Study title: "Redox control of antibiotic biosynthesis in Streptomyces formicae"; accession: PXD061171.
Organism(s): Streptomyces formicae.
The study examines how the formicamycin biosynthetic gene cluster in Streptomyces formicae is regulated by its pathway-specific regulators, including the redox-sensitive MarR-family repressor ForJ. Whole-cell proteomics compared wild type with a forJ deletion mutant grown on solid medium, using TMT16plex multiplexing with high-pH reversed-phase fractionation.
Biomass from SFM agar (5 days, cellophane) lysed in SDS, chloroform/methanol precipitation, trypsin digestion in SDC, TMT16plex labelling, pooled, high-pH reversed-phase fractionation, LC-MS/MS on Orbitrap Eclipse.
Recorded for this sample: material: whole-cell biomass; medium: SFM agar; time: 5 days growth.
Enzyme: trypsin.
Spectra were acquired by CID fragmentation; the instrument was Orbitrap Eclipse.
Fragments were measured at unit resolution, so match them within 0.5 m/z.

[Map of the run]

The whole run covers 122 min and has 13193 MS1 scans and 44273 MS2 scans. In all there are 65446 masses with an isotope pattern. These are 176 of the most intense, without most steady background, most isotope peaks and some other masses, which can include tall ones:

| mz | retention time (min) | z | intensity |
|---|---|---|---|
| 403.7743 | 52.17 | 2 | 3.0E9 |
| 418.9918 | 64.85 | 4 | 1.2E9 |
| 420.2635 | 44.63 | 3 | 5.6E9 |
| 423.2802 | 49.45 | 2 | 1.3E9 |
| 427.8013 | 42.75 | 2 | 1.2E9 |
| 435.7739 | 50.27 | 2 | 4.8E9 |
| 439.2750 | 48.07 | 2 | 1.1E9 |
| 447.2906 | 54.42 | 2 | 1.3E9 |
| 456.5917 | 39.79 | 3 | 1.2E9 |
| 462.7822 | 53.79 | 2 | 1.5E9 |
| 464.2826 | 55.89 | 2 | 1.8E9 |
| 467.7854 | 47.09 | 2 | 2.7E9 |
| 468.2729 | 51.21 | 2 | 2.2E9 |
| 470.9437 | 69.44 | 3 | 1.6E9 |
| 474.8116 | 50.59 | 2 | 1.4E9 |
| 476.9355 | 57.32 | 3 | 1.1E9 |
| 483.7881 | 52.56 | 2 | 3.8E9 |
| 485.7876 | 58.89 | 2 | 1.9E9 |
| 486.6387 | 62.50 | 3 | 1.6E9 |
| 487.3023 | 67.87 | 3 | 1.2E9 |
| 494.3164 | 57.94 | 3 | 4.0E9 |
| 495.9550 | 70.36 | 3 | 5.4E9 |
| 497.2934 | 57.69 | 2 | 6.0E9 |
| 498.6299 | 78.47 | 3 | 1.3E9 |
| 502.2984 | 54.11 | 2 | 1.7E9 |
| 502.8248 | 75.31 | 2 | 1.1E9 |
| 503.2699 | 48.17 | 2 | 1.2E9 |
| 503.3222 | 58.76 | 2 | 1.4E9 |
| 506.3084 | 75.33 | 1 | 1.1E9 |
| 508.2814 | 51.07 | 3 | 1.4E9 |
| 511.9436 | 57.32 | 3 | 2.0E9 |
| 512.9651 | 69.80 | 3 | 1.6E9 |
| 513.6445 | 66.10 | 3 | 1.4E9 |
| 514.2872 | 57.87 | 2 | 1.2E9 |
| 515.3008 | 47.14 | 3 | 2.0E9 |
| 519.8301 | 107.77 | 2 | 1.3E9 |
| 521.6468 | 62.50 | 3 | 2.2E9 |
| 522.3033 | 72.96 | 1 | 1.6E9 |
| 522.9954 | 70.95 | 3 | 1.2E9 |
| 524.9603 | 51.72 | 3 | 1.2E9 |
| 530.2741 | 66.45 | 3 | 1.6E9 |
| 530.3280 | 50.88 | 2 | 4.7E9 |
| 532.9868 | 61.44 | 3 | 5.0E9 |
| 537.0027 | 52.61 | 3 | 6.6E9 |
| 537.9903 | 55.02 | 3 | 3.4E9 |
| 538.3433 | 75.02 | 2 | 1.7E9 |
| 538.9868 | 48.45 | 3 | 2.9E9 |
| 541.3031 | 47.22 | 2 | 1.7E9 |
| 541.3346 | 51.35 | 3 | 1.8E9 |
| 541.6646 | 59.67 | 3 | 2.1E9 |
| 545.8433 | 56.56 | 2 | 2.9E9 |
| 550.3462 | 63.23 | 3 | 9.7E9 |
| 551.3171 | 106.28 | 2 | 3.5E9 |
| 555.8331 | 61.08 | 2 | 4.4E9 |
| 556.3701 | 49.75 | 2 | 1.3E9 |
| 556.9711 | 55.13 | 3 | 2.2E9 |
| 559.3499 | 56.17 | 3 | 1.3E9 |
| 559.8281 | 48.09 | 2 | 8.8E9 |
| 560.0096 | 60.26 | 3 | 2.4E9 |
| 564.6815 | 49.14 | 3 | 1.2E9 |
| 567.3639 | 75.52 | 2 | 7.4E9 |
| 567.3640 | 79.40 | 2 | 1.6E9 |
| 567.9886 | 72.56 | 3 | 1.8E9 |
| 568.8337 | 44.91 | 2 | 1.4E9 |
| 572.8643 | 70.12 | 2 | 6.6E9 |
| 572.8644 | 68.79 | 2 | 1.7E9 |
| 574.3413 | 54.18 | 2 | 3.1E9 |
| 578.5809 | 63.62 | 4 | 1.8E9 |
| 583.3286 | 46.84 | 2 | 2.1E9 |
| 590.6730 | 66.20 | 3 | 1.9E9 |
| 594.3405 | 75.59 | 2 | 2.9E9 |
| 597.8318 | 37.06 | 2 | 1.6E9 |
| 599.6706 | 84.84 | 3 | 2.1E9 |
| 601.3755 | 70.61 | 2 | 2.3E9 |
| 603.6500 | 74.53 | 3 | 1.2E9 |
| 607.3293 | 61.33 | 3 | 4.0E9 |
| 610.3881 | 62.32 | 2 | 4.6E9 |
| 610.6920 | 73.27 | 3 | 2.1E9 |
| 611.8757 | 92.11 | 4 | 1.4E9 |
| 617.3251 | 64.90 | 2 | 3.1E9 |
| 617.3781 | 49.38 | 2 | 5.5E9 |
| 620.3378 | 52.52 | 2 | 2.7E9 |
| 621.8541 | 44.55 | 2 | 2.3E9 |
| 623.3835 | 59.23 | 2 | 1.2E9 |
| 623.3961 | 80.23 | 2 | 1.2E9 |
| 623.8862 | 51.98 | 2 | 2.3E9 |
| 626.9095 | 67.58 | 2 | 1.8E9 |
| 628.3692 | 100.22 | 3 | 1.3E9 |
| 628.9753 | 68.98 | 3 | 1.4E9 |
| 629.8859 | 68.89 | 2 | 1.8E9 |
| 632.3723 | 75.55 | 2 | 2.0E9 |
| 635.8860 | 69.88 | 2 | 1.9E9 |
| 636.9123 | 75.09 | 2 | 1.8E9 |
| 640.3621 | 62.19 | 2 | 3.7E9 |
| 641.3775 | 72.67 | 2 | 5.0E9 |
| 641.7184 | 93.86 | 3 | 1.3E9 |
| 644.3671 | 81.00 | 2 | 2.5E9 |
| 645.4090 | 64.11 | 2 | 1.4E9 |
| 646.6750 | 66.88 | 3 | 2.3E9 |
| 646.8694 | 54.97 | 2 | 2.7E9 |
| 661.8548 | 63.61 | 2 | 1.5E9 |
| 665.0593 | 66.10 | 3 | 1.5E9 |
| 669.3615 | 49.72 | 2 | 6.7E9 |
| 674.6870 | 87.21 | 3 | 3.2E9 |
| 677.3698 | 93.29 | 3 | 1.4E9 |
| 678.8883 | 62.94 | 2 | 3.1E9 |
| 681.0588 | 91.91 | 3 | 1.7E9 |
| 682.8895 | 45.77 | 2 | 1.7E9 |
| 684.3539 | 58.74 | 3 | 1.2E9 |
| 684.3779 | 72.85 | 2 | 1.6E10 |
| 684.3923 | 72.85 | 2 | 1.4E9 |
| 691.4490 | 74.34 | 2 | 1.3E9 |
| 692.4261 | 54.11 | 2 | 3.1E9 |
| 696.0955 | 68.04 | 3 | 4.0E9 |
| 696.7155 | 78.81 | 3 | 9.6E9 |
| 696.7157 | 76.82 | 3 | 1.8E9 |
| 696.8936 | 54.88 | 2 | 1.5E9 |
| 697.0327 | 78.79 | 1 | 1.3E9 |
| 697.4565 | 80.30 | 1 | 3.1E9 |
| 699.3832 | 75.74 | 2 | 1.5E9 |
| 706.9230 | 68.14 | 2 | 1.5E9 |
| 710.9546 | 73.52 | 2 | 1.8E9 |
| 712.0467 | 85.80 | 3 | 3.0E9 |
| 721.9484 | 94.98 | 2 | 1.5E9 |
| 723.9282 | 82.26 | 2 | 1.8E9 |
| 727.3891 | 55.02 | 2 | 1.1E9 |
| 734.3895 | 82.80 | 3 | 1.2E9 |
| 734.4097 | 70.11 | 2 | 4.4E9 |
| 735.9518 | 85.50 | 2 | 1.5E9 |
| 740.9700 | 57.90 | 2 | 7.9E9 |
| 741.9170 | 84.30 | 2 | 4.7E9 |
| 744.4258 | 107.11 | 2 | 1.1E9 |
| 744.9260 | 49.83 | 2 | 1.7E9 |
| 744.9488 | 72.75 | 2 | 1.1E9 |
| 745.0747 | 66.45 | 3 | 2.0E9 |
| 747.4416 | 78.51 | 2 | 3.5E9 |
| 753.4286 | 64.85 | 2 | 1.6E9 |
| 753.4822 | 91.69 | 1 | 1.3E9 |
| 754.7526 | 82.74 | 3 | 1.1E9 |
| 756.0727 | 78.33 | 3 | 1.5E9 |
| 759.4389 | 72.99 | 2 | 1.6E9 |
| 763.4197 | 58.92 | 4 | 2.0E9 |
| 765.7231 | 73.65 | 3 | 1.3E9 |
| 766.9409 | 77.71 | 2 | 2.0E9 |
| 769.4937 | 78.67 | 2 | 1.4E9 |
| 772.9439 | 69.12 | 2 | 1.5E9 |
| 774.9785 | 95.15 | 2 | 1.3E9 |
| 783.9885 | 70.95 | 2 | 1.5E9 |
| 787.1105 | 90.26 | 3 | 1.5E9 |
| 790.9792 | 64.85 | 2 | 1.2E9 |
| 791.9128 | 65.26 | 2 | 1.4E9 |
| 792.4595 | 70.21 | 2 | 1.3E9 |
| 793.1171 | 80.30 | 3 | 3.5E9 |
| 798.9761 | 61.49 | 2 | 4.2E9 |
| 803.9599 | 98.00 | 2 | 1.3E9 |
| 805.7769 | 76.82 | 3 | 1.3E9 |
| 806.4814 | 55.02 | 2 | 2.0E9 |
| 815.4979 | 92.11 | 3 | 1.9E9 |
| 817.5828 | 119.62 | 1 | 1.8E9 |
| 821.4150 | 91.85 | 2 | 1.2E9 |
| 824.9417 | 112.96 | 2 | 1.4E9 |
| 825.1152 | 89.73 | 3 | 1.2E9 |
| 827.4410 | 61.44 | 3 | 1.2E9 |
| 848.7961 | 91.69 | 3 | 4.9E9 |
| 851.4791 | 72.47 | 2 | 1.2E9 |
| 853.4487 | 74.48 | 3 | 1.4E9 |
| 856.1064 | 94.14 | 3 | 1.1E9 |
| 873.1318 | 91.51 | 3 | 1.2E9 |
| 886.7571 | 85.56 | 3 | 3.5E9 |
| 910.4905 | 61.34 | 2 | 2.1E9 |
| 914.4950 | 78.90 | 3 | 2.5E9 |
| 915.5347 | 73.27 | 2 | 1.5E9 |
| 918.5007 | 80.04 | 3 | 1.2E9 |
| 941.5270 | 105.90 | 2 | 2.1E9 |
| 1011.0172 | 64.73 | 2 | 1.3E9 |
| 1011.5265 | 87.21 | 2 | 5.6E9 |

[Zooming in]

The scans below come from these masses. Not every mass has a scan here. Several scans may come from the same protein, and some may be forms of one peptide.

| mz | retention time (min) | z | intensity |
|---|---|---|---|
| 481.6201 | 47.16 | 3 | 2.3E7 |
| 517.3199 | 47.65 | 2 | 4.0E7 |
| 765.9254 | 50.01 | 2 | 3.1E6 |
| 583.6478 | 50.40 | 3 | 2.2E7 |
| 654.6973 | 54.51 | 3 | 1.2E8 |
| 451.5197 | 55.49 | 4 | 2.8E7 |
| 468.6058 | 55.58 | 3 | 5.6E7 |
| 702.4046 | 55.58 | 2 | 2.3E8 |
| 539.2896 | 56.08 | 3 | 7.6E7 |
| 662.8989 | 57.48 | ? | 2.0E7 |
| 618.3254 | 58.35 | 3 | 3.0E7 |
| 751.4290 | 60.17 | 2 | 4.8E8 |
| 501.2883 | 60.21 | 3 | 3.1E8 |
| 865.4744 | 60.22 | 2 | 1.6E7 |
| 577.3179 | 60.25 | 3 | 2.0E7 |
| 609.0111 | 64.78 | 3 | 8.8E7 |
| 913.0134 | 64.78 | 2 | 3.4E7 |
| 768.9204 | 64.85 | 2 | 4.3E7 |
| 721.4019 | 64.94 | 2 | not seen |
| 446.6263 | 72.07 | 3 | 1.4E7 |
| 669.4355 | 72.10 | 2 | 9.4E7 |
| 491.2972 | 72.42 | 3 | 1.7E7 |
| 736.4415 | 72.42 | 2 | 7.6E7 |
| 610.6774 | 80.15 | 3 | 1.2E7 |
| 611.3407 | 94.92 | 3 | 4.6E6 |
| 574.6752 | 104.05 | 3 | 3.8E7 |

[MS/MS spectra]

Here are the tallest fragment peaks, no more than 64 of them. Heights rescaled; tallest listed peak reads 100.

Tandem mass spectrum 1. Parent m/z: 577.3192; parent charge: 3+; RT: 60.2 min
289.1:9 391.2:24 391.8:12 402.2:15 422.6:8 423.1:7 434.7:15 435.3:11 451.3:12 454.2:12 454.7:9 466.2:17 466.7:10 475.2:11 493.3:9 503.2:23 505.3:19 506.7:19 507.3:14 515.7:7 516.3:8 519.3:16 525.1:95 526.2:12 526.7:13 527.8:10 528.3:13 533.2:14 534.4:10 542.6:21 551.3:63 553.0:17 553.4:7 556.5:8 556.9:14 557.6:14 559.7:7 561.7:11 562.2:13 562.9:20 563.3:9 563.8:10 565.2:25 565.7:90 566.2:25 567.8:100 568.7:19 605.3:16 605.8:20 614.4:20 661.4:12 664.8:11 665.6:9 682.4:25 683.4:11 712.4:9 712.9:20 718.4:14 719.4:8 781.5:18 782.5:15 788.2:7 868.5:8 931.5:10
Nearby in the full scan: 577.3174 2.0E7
Call: (tmtpro)-YTIVSGSGSATLNR 0.99
What each peak is:
m/z 289.1: y2
m/z 402.2: y3
m/z 422.6: y9-H2O++
m/z 475.2: y10++
m/z 503.2: y4
m/z 506.7: b7++
m/z 515.7: y11-H2O++
m/z 525.1: y11++
m/z 551.3: b2-H2O
m/z 556.5: y5-H2O
m/z 614.4: b10++
m/z 661.4: y6
m/z 664.8: b11++
m/z 682.4: b3
m/z 683.4: b3 M+1
m/z 718.4: y7
m/z 719.4: y7 M+1
m/z 781.5: b4
m/z 788.2: y8-NH3
m/z 868.5: b5

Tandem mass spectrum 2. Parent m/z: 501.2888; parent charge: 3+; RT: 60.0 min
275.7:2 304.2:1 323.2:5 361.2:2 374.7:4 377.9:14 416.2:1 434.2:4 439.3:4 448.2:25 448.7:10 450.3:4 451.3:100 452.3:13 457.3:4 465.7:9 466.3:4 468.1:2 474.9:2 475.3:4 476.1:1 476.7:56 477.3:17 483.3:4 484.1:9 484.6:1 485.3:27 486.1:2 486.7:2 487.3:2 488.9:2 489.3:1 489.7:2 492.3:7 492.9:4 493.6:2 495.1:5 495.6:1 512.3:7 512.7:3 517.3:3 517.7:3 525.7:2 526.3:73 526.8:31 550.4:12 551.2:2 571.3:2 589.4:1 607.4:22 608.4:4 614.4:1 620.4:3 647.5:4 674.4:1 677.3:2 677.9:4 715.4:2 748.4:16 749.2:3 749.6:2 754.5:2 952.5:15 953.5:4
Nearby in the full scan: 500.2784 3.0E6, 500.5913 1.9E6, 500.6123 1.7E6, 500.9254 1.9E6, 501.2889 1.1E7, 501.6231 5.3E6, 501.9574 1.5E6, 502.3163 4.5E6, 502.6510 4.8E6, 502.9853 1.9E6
Call: (tmtpro)-EADQFGVK(tmtpro) 0.99
What each peak is:
m/z 275.7: y2++
m/z 374.7: b4++
m/z 377.9: y4++
m/z 439.3: b5-H2O++
m/z 448.2: b5++
m/z 451.3: y1
m/z 452.3: y1 M+1
m/z 476.7: b6++
m/z 517.3: b7-H2O++
m/z 526.3: b7++
m/z 550.4: y2
m/z 551.2: y2 M+1
m/z 607.4: y3
m/z 608.4: y3 M+1
m/z 620.4: b3
m/z 748.4: b4
m/z 749.2: b4 M+1
m/z 754.5: y4
m/z 952.5: b6
m/z 953.5: b6 M+1

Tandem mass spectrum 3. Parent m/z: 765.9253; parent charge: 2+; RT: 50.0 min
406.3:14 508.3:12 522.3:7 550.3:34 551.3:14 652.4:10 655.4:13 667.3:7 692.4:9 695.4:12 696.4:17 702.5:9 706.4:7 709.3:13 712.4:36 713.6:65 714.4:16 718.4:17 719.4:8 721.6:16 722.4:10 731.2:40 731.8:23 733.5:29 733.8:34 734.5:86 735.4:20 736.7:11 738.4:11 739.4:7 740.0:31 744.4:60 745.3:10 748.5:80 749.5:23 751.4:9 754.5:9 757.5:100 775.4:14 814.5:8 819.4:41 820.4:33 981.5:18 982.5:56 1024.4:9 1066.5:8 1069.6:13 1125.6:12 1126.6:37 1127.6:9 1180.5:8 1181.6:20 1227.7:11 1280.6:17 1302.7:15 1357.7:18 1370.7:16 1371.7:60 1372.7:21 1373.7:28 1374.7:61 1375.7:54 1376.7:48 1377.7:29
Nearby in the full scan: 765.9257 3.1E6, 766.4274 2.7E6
Call: (tmtpro)-TGSPATPPLTER 0.99
What each peak is:
m/z 406.3: b1
m/z 522.3: a3
m/z 550.3: b3
m/z 551.3: b3 M+1
m/z 695.4: y6-NH3
m/z 712.4: y6
m/z 718.4: b5
m/z 719.4: b5 M+1
m/z 819.4: b6
m/z 981.5: y9
m/z 1125.6: y11
m/z 1126.6: b9
m/z 1127.6: b9 M+1
m/z 1227.7: b10

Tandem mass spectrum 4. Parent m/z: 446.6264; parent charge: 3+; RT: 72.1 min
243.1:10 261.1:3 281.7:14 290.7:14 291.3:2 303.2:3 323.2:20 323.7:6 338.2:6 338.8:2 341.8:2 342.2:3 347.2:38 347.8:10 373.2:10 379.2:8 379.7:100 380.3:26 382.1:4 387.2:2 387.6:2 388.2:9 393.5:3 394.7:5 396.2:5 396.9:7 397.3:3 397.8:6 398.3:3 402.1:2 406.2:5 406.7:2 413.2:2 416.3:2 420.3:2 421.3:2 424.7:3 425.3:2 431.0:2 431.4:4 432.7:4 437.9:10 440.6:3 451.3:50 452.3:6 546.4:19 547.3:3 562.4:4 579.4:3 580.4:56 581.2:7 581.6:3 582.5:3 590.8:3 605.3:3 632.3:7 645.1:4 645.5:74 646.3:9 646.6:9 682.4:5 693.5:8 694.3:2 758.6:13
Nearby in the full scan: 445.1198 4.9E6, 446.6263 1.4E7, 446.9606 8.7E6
Call: (tmtpro)-GIAVLEK(tmtpro) 0.99
What each peak is:
m/z 290.7: y2++
m/z 323.2: b4++
m/z 347.2: y3++
m/z 379.7: b5++
m/z 396.9: y4++
m/z 451.3: y1
m/z 452.3: y1 M+1
m/z 546.4: b3
m/z 547.3: b3 M+1
m/z 562.4: y2-H2O
m/z 580.4: y2
m/z 581.2: y2 M+1
m/z 645.5: b4
m/z 693.5: y3
m/z 694.3: y3 M+1
m/z 758.6: b5

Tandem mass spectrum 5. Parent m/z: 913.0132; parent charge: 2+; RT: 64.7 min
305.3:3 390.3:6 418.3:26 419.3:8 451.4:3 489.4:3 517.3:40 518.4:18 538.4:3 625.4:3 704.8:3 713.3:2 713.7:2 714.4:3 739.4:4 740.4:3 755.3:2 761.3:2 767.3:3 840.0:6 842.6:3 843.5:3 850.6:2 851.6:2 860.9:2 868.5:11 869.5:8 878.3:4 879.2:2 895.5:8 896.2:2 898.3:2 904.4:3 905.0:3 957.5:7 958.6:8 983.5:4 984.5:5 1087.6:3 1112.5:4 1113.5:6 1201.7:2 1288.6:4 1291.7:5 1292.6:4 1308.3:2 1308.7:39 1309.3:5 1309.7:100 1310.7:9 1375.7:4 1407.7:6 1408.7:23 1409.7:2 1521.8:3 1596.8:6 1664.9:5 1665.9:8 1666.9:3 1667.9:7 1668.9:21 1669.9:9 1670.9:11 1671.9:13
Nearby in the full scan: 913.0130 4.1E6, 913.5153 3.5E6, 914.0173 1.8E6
Call: (tmtpro)-LVPVEDENSSK(tmtpro) 0.99
What each peak is:
m/z 390.3: a1
m/z 418.3: b1
m/z 419.3: b1 M+1
m/z 451.4: y1
m/z 489.4: a2
m/z 517.3: b2
m/z 518.4: b2 M+1
m/z 538.4: y2
m/z 625.4: y3
m/z 739.4: y4
m/z 842.6: b5
m/z 868.5: y5
m/z 957.5: b6
m/z 983.5: y6
m/z 1112.5: y7
m/z 1291.7: y9-NH3
m/z 1292.6: y9-NH3 M+1
m/z 1308.7: y9
m/z 1407.7: y10

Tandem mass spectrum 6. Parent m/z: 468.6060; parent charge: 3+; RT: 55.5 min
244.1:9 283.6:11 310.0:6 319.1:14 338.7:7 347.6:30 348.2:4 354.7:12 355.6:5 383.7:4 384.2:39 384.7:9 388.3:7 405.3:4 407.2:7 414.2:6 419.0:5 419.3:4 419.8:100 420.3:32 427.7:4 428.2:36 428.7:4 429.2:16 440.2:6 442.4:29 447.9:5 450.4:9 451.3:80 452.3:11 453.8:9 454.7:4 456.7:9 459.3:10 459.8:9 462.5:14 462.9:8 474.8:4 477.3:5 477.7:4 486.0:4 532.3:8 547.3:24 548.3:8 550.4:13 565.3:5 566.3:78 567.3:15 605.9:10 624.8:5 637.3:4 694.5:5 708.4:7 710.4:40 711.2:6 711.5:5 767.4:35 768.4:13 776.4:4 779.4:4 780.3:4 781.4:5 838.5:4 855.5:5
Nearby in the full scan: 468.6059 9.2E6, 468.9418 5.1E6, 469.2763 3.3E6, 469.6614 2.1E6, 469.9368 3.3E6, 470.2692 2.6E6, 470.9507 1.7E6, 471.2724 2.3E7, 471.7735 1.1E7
Call: (tmtpro)-EIYGADK(tmtpro) 0.99
What each peak is:
m/z 283.6: y2++
m/z 319.1: y3++
m/z 347.6: y4++
m/z 384.2: b4++
m/z 419.8: b5++
m/z 451.3: y1
m/z 452.3: y1 M+1
m/z 462.9: precursor-H2O+++
m/z 486.0: y6++
m/z 547.3: b2
m/z 566.3: y2
m/z 567.3: y2 M+1
m/z 637.3: y3
m/z 694.5: y4
m/z 710.4: b3
m/z 711.2: b3 M+1
m/z 767.4: b4
m/z 768.4: b4 M+1
m/z 838.5: b5

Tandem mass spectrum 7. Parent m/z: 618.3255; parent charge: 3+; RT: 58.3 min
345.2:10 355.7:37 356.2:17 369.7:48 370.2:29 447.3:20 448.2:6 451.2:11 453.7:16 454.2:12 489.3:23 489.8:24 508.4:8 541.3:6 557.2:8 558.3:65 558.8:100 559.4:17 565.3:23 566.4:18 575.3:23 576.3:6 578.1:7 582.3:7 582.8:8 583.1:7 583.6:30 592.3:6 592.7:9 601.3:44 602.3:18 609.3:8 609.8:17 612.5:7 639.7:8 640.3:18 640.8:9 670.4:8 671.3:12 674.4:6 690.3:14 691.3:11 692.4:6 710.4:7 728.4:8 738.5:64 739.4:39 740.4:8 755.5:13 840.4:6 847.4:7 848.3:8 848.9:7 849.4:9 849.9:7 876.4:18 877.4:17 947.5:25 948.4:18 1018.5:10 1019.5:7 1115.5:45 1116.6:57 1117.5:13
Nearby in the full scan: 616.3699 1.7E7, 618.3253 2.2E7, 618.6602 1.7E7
Call: (tmtpro)-AAPGHPAAWDTELGR 0.99
What each peak is:
m/z 345.2: y3
m/z 369.7: b5++
m/z 447.3: b2
m/z 448.2: b2 M+1
m/z 453.7: b7++
m/z 489.8: b8++
m/z 557.2: y5-H2O
m/z 558.8: y10++
m/z 575.3: y5
m/z 576.3: y5 M+1
m/z 582.8: b9++
m/z 601.3: b4
m/z 602.3: b4 M+1
m/z 612.5: precursor-H2O+++
m/z 639.7: b10++
m/z 690.3: y6 or b11++
m/z 710.4: a5
m/z 738.5: b5
m/z 840.4: b14++
m/z 876.4: y7
m/z 947.5: y8
m/z 948.4: y8 M+1
m/z 1018.5: y9
m/z 1019.5: y9 M+1
m/z 1115.5: y10

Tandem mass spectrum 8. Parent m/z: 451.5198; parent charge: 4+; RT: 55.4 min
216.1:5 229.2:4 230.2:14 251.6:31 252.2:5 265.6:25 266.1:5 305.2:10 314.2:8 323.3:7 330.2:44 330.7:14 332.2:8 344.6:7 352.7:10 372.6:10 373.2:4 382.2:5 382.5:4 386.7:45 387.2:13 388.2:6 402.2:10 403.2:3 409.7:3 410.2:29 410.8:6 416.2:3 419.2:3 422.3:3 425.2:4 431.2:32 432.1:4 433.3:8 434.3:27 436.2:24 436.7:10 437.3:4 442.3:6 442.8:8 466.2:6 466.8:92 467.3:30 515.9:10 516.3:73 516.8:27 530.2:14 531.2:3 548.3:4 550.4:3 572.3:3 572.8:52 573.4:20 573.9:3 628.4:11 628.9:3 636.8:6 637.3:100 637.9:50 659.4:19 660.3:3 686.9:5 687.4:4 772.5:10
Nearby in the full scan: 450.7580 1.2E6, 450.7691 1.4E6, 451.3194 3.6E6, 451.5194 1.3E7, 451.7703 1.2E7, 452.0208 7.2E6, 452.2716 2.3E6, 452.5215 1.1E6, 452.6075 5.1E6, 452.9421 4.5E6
Call: HGHVVELVLDRPK(tmtpro) 0.99
What each peak is:
m/z 265.6: b5++
m/z 314.2: b3-H2O
m/z 330.2: b6++
m/z 332.2: b3
m/z 352.7: y3++
m/z 386.7: b7++
m/z 410.2: y4++
m/z 431.2: b4
m/z 432.1: b4 M+1
m/z 433.3: y1-H2O
m/z 434.3: y1-NH3
m/z 436.2: b8++
m/z 466.8: y5++
m/z 516.3: y6++
m/z 530.2: b5
m/z 531.2: b5 M+1
m/z 548.3: y2
m/z 572.8: y7++
m/z 628.4: b11++ or y8-H2O++
m/z 637.3: y8++
m/z 659.4: b6
m/z 660.3: b6 M+1
m/z 686.9: y9++
m/z 772.5: b7

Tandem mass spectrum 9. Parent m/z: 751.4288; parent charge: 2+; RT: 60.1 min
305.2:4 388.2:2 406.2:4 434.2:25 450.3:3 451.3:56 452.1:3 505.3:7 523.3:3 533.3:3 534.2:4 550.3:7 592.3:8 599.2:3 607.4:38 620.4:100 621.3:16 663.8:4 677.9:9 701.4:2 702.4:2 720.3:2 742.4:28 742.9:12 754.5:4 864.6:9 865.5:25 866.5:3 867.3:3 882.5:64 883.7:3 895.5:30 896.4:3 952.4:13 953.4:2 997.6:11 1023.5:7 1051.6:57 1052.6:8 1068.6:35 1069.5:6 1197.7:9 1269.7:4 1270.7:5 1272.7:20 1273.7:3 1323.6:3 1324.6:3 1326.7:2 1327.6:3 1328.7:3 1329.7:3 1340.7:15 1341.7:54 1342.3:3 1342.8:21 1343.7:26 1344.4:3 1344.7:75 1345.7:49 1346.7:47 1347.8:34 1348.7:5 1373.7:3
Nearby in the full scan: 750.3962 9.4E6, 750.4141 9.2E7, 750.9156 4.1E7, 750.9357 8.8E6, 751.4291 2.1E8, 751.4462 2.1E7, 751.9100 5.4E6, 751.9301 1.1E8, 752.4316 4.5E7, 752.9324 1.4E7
The same neutral mass as scan 2, at another charge and at about the same time. Recurring here: scan 2's b3, b6, y1, y2, y3 and y4.
Call: (tmtpro)-EADQFGVK(tmtpro) 0.99
What each peak is:
m/z 406.2: a1
m/z 434.2: b1
m/z 451.3: y1
m/z 452.1: y1 M+1
m/z 505.3: b2
m/z 533.3: y2-NH3
m/z 550.3: y2
m/z 592.3: a3
m/z 607.4: y3
m/z 620.4: b3
m/z 621.3: b3 M+1
m/z 742.4: precursor-H2O++
m/z 754.5: y4
m/z 864.6: y5-H2O
m/z 865.5: y5-NH3
m/z 866.5: y5-NH3 M+1
m/z 882.5: y5
m/z 883.7: y5 M+1
m/z 895.5: b5
m/z 896.4: b5 M+1
m/z 952.4: b6
m/z 953.4: b6 M+1
m/z 997.6: y6
m/z 1023.5: a7
m/z 1051.6: b7
m/z 1052.6: b7 M+1
m/z 1068.6: y7
m/z 1069.5: y7 M+1

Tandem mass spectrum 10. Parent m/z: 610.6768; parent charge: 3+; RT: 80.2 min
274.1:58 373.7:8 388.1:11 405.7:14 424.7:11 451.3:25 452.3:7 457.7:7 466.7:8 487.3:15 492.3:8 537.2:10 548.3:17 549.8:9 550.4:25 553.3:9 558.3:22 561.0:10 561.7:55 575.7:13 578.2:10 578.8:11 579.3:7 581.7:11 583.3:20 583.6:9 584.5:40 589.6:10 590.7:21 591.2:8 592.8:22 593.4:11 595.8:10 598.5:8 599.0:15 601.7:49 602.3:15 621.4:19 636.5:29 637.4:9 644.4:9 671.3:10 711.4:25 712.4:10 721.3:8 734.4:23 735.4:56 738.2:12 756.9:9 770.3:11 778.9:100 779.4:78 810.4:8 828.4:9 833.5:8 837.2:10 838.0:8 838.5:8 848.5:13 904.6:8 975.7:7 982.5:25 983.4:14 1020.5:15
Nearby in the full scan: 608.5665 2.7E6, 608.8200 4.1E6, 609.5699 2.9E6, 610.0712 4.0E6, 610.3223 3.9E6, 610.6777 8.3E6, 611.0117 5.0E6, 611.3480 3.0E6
Call: (tmtpro)-IAFVIGDVQGHDVR 0.99
What each peak is:
m/z 274.1: y2
m/z 405.7: y7++
m/z 548.3: y10++
m/z 583.3: y5
m/z 636.5: b3
m/z 637.4: b3 M+1
m/z 671.3: y12++
m/z 711.4: y6
m/z 712.4: y6 M+1
m/z 721.3: b11++
m/z 735.4: b4
m/z 778.9: b12++
m/z 810.4: y7
m/z 828.4: b13++
m/z 848.5: b5
m/z 982.5: y9
m/z 983.4: y9 M+1
m/z 1020.5: b7

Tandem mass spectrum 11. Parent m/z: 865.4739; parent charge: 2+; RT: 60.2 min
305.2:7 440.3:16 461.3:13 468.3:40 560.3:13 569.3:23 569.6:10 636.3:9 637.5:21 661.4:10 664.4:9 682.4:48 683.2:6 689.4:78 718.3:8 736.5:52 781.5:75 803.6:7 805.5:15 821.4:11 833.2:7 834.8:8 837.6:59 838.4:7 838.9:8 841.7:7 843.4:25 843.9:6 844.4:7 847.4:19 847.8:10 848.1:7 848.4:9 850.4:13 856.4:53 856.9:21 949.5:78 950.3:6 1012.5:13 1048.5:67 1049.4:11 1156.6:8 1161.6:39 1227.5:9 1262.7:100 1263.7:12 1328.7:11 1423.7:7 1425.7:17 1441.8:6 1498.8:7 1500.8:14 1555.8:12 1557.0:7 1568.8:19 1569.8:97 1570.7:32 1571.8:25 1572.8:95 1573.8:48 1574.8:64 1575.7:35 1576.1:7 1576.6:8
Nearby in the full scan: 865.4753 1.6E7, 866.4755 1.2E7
Same neutral mass as scan 1, in a different charge state and at about the same time. Shared peaks include scan 1's b3, b4, y6 and y7.
Call: (tmtpro)-YTIVSGSGSATLNR 0.99
What each peak is:
m/z 440.3: a1
m/z 468.3: b1
m/z 569.3: b2
m/z 661.4: y6
m/z 664.4: b3-H2O
m/z 682.4: b3
m/z 718.3: y7
m/z 781.5: b4
m/z 805.5: y8
m/z 850.4: b5-H2O
m/z 856.4: precursor-H2O++
m/z 949.5: y10
m/z 950.3: y10 M+1
m/z 1012.5: b7
m/z 1048.5: y11
m/z 1049.4: y11 M+1
m/z 1156.6: b9
m/z 1161.6: y12
m/z 1227.5: b10
m/z 1262.7: y13
m/z 1263.7: y13 M+1
m/z 1328.7: b11
m/z 1423.7: b12-H2O
m/z 1441.8: b12
m/z 1555.8: b13
m/z 1557.0: b13 M+1

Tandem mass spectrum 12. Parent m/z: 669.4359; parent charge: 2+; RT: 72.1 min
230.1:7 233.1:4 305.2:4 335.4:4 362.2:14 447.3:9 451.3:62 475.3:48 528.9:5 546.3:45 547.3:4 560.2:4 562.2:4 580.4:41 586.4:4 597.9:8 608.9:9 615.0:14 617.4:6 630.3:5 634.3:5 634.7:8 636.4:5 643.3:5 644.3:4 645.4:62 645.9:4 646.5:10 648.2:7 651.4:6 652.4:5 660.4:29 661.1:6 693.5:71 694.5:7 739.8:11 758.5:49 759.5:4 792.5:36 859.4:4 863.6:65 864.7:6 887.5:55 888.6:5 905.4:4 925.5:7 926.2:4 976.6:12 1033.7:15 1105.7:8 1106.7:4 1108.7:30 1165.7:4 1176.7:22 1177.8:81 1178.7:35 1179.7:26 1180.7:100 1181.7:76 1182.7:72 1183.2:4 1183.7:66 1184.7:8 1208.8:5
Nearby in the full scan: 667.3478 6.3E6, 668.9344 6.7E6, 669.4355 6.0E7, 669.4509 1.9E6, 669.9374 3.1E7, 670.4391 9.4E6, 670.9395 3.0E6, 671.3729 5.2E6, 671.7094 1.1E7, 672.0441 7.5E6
The same neutral mass as scan 4, in a different charge state and at about the same time. Shared peaks include that scan's b3, b4, b5, y1, y2 and y3.
Call: (tmtpro)-GIAVLEK(tmtpro) 0.99
What each peak is:
m/z 362.2: b1
m/z 447.3: a2
m/z 451.3: y1
m/z 475.3: b2
m/z 546.3: b3
m/z 547.3: b3 M+1
m/z 580.4: y2
m/z 645.4: b4
m/z 660.4: precursor-H2O++
m/z 693.5: y3
m/z 694.5: y3 M+1
m/z 758.5: b5
m/z 759.5: b5 M+1
m/z 792.5: y4
m/z 863.6: y5
m/z 864.7: y5 M+1
m/z 887.5: b6
m/z 888.6: b6 M+1
m/z 976.6: y6

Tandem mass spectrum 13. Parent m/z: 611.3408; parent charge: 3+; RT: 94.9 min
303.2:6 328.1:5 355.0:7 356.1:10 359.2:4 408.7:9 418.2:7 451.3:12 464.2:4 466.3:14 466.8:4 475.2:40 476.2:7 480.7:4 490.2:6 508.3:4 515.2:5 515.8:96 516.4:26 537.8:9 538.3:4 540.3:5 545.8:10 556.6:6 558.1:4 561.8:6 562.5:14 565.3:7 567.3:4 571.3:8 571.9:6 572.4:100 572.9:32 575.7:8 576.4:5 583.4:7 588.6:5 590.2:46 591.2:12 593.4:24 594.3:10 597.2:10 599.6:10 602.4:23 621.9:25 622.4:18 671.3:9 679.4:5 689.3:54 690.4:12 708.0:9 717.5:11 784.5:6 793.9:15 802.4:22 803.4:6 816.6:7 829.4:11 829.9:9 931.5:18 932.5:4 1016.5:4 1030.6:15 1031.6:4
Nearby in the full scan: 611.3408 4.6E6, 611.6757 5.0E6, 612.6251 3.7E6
Call: (tmtpro)-ELGLVDVLVDGDGAR 0.99
What each peak is:
m/z 303.2: y3
m/z 418.2: y4
m/z 451.3: y9++
m/z 475.2: y5
m/z 476.2: y5 M+1
m/z 515.8: b7++
m/z 572.4: b8++
m/z 576.4: a3
m/z 590.2: y6
m/z 591.2: y6 M+1
m/z 621.9: b9++
m/z 671.3: y7-H2O
m/z 679.4: b10++
m/z 689.3: y7
m/z 690.4: y7 M+1
m/z 708.0: b11++
m/z 717.5: b4
m/z 793.9: b13++
m/z 802.4: y8
m/z 803.4: y8 M+1
m/z 816.6: b5
m/z 829.4: b14++
m/z 931.5: b6
m/z 932.5: b6 M+1
m/z 1016.5: y10
m/z 1030.6: b7
m/z 1031.6: b7 M+1

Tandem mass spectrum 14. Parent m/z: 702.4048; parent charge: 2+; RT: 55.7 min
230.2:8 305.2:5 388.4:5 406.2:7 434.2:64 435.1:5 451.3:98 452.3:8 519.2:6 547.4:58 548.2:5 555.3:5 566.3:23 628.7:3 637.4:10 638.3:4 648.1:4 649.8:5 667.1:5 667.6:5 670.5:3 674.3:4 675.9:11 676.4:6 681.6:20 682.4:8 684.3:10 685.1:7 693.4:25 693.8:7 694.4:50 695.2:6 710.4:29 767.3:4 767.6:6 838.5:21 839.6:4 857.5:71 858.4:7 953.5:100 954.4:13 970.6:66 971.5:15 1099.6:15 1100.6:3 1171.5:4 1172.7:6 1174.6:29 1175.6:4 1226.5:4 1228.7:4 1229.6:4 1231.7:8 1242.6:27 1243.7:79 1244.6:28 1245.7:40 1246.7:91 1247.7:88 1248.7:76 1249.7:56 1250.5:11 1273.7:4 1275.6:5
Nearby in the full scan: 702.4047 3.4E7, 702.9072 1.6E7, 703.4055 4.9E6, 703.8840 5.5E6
Same neutral mass as scan 6, in a different charge state and at about the same time. The peaks in common include scan 6's b2, b3, b5, y1, y2, y3 and y4.
Call: (tmtpro)-EIYGADK(tmtpro) 0.99
What each peak is:
m/z 406.2: a1
m/z 434.2: b1
m/z 435.1: b1 M+1
m/z 451.3: y1
m/z 452.3: y1 M+1
m/z 547.4: b2
m/z 566.3: y2
m/z 637.4: y3
m/z 638.3: y3 M+1
m/z 676.4: y4-H2O
m/z 693.4: precursor-H2O++
m/z 694.4: y4
m/z 695.2: y4 M+1
m/z 710.4: b3
m/z 838.5: b5
m/z 857.5: y5
m/z 858.4: y5 M+1
m/z 953.5: b6
m/z 954.4: b6 M+1
m/z 970.6: y6
m/z 971.5: y6 M+1

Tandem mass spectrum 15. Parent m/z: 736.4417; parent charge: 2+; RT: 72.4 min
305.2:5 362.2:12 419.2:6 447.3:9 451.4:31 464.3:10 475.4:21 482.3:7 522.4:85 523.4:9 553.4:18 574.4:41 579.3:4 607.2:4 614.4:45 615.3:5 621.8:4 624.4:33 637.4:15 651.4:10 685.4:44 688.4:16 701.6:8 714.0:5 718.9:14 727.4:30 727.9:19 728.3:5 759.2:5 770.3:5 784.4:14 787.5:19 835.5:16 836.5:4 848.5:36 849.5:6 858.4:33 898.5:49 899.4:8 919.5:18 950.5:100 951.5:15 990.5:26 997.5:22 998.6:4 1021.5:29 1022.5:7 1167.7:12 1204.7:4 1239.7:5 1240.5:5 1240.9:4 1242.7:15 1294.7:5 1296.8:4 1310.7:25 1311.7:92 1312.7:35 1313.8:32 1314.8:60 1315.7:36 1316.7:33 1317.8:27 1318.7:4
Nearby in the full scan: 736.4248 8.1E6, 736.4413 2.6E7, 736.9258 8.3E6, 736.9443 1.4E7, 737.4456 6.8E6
Call: (tmtpro)-GLVNFDAK(tmtpro) 0.99
What each peak is:
m/z 362.2: b1
m/z 447.3: a2
m/z 451.4: y1
m/z 475.4: b2
m/z 522.4: y2
m/z 523.4: y2 M+1
m/z 574.4: b3
m/z 637.4: y3
m/z 688.4: b4
m/z 727.4: precursor-H2O++
m/z 784.4: y4
m/z 835.5: b5
m/z 836.5: b5 M+1
m/z 898.5: y5
m/z 899.4: y5 M+1
m/z 950.5: b6
m/z 951.5: b6 M+1
m/z 997.5: y6
m/z 998.6: y6 M+1
m/z 1021.5: b7
m/z 1022.5: b7 M+1

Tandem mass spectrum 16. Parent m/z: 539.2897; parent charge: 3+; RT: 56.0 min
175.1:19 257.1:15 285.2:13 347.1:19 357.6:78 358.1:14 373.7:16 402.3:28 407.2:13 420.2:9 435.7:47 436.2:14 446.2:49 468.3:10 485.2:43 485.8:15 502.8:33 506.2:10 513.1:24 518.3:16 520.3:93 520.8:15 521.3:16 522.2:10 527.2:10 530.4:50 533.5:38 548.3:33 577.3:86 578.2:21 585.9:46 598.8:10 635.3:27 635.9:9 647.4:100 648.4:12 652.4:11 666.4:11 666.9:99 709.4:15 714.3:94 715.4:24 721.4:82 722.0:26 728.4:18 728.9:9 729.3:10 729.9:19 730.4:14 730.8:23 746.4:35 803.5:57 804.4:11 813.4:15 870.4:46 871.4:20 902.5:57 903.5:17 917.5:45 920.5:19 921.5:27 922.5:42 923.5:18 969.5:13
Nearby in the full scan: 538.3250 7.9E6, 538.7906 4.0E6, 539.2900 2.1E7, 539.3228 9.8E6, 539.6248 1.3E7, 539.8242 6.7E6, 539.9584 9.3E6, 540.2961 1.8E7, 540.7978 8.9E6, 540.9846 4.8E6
Call: (tmtpro)-DGAVVGVHMVGDR 0.99
What each peak is:
m/z 175.1: y1
m/z 347.1: y3
m/z 357.6: y6++
m/z 402.3: b6++
m/z 407.2: y7++
m/z 420.2: b1
m/z 435.7: y8++
m/z 446.2: y4
m/z 485.2: y9++
m/z 520.3: a3 or b8++
m/z 533.5: precursor-H2O+++
m/z 548.3: b3
m/z 577.3: y5
m/z 578.2: y5 M+1
m/z 585.9: b9++
m/z 598.8: y12++
m/z 635.3: b10++
m/z 647.4: b4
m/z 648.4: b4 M+1
m/z 714.3: y6
m/z 715.4: y6 M+1
m/z 721.4: b12++
m/z 746.4: b5
m/z 803.5: b6
m/z 804.4: b6 M+1
m/z 813.4: y7
m/z 870.4: y8
m/z 871.4: y8 M+1
m/z 902.5: b7
m/z 903.5: b7 M+1
m/z 969.5: y9

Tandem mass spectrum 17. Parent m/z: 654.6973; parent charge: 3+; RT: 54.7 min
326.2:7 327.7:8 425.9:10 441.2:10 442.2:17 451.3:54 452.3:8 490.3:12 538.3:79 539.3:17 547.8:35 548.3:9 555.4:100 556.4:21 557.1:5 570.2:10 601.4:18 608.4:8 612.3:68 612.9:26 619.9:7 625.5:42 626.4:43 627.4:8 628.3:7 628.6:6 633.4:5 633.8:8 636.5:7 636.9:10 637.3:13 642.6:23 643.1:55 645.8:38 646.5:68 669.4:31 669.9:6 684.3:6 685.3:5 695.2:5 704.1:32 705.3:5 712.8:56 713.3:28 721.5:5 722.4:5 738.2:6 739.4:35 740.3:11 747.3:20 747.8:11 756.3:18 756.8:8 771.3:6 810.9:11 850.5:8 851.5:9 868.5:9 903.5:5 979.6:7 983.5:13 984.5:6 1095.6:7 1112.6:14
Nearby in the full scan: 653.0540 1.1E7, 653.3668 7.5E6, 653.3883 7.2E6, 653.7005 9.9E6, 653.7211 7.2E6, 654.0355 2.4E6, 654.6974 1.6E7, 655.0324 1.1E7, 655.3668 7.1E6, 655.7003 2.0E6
Compared with scan 5, this peptide measures about 137.06 Da heavier. Recurring here: scan 5's y1, y2, y3, y4, y5, y6 and y7. Moved by the same mass: scan 5's b1 to 555.4 (b2 here), b5 to 979.6 (b6 here).
Call: (tmtpro)-HLVPVEDENSSK(tmtpro) 0.99
What each peak is:
m/z 327.7: b3++
m/z 425.9: b5++
m/z 442.2: b1
m/z 451.3: y1
m/z 452.3: y1 M+1
m/z 490.3: b6++
m/z 538.3: y2
m/z 539.3: y2 M+1
m/z 547.8: b7++
m/z 555.4: b2
m/z 556.4: b2 M+1
m/z 608.4: y3-NH3
m/z 612.3: b8++
m/z 625.5: y3
m/z 626.4: a3
m/z 636.5: b3-H2O
m/z 669.4: b9++
m/z 704.1: b10-H2O++ or y10++
m/z 712.8: b10++
m/z 721.5: y4-H2O
m/z 722.4: y4-NH3
m/z 739.4: y4
m/z 740.3: y4 M+1
m/z 747.8: b11-NH3++ or b11-H2O++
m/z 756.3: b11++
m/z 850.5: b5 or y5-H2O
m/z 851.5: y5-NH3
m/z 868.5: y5
m/z 979.6: b6
m/z 983.5: y6
m/z 984.5: y6 M+1
m/z 1112.6: y7

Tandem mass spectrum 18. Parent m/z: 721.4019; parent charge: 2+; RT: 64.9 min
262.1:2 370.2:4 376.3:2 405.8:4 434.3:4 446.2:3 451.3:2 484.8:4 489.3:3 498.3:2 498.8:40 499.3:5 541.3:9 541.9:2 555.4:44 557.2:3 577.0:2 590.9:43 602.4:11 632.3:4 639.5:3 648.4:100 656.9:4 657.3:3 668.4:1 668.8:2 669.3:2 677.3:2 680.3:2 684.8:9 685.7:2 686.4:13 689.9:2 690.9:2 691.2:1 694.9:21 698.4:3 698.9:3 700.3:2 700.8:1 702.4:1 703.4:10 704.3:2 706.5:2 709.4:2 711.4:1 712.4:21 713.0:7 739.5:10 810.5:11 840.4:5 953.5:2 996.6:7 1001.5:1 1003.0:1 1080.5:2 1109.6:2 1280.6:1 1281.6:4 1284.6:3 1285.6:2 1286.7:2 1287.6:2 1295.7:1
Call: (tmtpro)-ALLHAGEIADQ 0.99
What each peak is:
m/z 262.1: y2
m/z 405.8: b5++
m/z 434.3: b6++
m/z 446.2: y4
m/z 489.3: b2
m/z 498.8: b7++
m/z 555.4: b8++
m/z 557.2: y5-H2O
m/z 590.9: b9++
m/z 602.4: b3
m/z 632.3: y6
m/z 648.4: b10++
m/z 686.4: y7-NH3
m/z 703.4: y7
m/z 704.3: y7 M+1
m/z 712.4: precursor-H2O++
m/z 739.5: b4
m/z 810.5: b5
m/z 840.4: y8
m/z 953.5: y9
m/z 996.6: b7
m/z 1109.6: b8
m/z 1295.7: b10

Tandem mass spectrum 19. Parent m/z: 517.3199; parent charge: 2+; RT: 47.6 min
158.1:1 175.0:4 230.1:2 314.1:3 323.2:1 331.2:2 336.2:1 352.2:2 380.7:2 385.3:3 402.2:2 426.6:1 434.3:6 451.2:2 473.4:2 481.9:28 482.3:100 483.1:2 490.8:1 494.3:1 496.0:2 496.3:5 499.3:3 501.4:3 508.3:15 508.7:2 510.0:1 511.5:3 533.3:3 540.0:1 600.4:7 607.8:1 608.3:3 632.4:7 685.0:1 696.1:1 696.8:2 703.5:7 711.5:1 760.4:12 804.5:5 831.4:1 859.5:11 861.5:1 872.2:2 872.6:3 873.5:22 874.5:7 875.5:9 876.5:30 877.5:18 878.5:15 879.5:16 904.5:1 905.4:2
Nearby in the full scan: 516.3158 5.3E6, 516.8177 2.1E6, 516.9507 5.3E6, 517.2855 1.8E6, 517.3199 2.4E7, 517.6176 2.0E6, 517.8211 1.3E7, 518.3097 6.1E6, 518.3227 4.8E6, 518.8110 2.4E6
Call: (tmtpro)-EVVAGVR 0.99
What each peak is:
m/z 175.0: y1
m/z 314.1: y3-NH3
m/z 385.3: y4-NH3
m/z 434.3: b1
m/z 501.4: y5
m/z 508.3: precursor-H2O++
m/z 533.3: b2
m/z 600.4: y6
m/z 632.4: b3
m/z 703.5: b4
m/z 760.4: b5
m/z 859.5: b6

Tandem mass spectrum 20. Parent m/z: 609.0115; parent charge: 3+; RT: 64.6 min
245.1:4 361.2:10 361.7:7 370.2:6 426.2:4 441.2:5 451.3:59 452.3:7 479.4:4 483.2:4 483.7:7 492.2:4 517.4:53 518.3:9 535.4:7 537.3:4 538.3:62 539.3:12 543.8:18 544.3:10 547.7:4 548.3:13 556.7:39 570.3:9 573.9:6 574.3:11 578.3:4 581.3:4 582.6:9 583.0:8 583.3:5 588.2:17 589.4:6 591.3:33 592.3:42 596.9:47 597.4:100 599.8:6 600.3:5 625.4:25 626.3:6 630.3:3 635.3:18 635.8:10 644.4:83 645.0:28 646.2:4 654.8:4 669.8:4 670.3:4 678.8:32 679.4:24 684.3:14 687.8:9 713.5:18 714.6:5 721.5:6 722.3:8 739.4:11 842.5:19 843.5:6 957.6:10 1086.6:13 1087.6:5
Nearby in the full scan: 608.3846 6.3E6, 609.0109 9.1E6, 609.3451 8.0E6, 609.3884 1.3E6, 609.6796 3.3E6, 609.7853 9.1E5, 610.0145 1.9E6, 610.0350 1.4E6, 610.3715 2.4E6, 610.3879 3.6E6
Same neutral mass as scan 5, in a different charge state and at about the same time. The peaks in common include that scan's b2, b5, b6, y1, y2, y3 and y4.
Call: (tmtpro)-LVPVEDENSSK(tmtpro) 0.99
What each peak is:
m/z 370.2: y4++
m/z 451.3: y1
m/z 452.3: y1 M+1
m/z 479.4: b6++
m/z 492.2: y6++
m/z 517.4: b2
m/z 518.3: b2 M+1
m/z 538.3: y2
m/z 539.3: y2 M+1
m/z 543.8: b7++
m/z 556.7: y7++
m/z 597.4: y8-H2O++ or b3-NH3
m/z 625.4: y3
m/z 626.3: y3 M+1
m/z 635.3: b9-H2O++
m/z 644.4: b9++
m/z 654.8: y9++
m/z 678.8: b10-H2O++
m/z 687.8: b10++
m/z 713.5: b4
m/z 714.6: b4 M+1
m/z 721.5: y4-H2O
m/z 739.4: y4
m/z 842.5: b5
m/z 843.5: b5 M+1
m/z 957.6: b6
m/z 1086.6: b7
m/z 1087.6: b7 M+1

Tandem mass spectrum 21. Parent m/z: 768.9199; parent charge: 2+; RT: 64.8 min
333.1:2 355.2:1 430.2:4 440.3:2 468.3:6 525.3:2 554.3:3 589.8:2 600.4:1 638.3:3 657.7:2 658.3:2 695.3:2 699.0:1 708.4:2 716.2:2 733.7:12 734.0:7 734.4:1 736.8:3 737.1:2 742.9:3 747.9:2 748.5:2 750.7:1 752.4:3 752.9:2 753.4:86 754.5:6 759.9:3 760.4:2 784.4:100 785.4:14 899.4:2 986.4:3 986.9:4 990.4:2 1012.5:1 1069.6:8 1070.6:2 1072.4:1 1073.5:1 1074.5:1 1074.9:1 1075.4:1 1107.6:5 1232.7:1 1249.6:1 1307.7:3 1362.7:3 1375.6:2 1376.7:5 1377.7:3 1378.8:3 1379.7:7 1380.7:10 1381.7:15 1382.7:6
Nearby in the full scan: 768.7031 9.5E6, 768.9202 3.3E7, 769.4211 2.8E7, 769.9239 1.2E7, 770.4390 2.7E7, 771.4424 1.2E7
Call: (tmtpro)-YGLDPQEAALR 0.99
What each peak is:
m/z 430.2: y4
m/z 468.3: b1
m/z 525.3: b2
m/z 638.3: b3
m/z 753.4: b4
m/z 754.5: b4 M+1
m/z 759.9: precursor-H2O++
m/z 784.4: y7
m/z 785.4: y7 M+1
m/z 1069.6: y10
m/z 1070.6: y10 M+1
m/z 1107.6: b7
m/z 1249.6: b9
m/z 1362.7: b10

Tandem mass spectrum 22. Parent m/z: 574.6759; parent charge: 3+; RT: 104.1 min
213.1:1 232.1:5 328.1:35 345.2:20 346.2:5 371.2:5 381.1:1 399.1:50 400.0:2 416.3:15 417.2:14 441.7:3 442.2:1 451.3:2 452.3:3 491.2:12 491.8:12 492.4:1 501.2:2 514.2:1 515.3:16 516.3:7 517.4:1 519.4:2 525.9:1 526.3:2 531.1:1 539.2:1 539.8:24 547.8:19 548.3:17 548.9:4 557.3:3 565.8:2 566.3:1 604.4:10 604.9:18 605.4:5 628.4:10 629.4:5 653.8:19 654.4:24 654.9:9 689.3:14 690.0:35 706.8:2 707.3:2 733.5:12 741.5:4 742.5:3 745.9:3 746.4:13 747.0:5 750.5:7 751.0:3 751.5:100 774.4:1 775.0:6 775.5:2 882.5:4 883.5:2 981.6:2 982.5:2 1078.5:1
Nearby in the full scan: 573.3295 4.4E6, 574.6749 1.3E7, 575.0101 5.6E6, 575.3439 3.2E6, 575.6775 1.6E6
Call: (tmtpro)-TFEAEVLLVAIGR 0.99
What each peak is:
m/z 232.1: y2
m/z 328.1: y3-NH3 or b6+++
m/z 345.2: y3
m/z 371.2: y7++
m/z 399.1: y4-NH3
m/z 400.0: y4-NH3 M+1
m/z 416.3: y4
m/z 491.2: b6++
m/z 515.3: y5
m/z 516.3: y5 M+1
m/z 547.8: b7++
m/z 604.4: b8++
m/z 628.4: y6
m/z 653.8: b9++
m/z 689.3: b10++
m/z 741.5: y7
m/z 742.5: y7 M+1
m/z 746.4: b11++
m/z 882.5: b5
m/z 883.5: b5 M+1
m/z 981.6: b6

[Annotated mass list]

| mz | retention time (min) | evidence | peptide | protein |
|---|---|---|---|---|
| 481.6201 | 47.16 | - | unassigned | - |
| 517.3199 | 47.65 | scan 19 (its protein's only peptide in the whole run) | (tmtpro)-EVVAGVR | murB (rests on one peptide) |
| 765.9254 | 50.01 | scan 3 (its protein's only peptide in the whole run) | (tmtpro)-TGSPATPPLTER | Transcriptional regulator, TetR family (A0A291Q721) (rests on one peptide) |
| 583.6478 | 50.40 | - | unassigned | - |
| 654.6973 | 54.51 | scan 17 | (tmtpro)-HLVPVEDENSSK(tmtpro) | Dihydrolipoyl dehydrogenase (A0A291Q6R6) |
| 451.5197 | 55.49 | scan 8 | HGHVVELVLDRPK(tmtpro) | enoyl-CoA hydratase (A0A291QF48) |
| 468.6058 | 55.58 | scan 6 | (tmtpro)-EIYGADK(tmtpro) | Dihydrolipoyl dehydrogenase (A0A291Q6R6) |
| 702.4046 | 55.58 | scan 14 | (tmtpro)-EIYGADK(tmtpro) | Dihydrolipoyl dehydrogenase (A0A291Q6R6) |
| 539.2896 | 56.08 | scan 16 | (tmtpro)-DGAVVGVHMVGDR | Dihydrolipoyl dehydrogenase (A0A291Q6R6) |
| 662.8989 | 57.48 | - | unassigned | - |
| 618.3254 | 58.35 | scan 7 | (tmtpro)-AAPGHPAAWDTELGR | Amino acid ABC transporter substrate-binding protein (A0A291QE60) |
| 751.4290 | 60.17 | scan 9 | (tmtpro)-EADQFGVK(tmtpro) | Dihydrolipoyl dehydrogenase (A0A291Q6R6) |
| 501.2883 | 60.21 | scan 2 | (tmtpro)-EADQFGVK(tmtpro) | Dihydrolipoyl dehydrogenase (A0A291Q6R6) |
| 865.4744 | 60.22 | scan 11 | (tmtpro)-YTIVSGSGSATLNR | Amino acid ABC transporter substrate-binding protein (A0A291QE60) |
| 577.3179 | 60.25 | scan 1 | (tmtpro)-YTIVSGSGSATLNR | Amino acid ABC transporter substrate-binding protein (A0A291QE60) |
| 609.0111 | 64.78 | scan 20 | (tmtpro)-LVPVEDENSSK(tmtpro) | Dihydrolipoyl dehydrogenase (A0A291Q6R6) |
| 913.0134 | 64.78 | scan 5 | (tmtpro)-LVPVEDENSSK(tmtpro) | Dihydrolipoyl dehydrogenase (A0A291Q6R6) |
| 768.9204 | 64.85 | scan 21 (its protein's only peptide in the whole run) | (tmtpro)-YGLDPQEAALR | Gfo/Idh/MocA family oxidoreductase (A0ABY3WXW9) (rests on one peptide) |
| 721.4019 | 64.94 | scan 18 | (tmtpro)-ALLHAGEIADQ | Dihydrolipoyl dehydrogenase (A0A291Q6R6) |
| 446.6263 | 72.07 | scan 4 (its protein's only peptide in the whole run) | (tmtpro)-GIAVLEK(tmtpro) | pyrF (rests on one peptide) |
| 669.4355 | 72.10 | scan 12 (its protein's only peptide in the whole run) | (tmtpro)-GIAVLEK(tmtpro) | pyrF (rests on one peptide) |
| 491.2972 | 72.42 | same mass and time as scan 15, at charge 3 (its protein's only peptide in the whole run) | (tmtpro)-GLVNFDAK(tmtpro) | proB (rests on one peptide) |
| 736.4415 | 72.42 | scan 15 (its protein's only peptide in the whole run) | (tmtpro)-GLVNFDAK(tmtpro) | proB (rests on one peptide) |
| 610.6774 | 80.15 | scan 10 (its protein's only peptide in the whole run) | (tmtpro)-IAFVIGDVQGHDVR | protein-serine/threonine phosphatase (A0A291QBT6) (rests on one peptide) |
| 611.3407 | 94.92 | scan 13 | (tmtpro)-ELGLVDVLVDGDGAR | enoyl-CoA hydratase (A0A291QF48) |
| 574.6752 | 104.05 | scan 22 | (tmtpro)-TFEAEVLLVAIGR | Dihydrolipoyl dehydrogenase (A0A291Q6R6) |

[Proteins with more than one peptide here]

- Scans 1, 7 and 11: 2 peptides of Amino acid ABC transporter substrate-binding protein (KY5_4971, A0A291QE60). These scans cover residues 337-350 and 375-389 of its 532 residues.
- Scans 2, 5, 6, 9, 14, 16, 17, 18, 20 and 22: 7 peptides of Dihydrolipoyl dehydrogenase (KY5_2165, A0A291Q6R6). These scans cover residues 56-66, 69-76, 206-217, 255-267, 363-369 and 399-411 of its 462 residues.
- Scans 8 and 13: 2 peptides of enoyl-CoA hydratase (KY5_5065, A0A291QF48). These scans cover residues 16-28 and 180-194 of its 265 residues.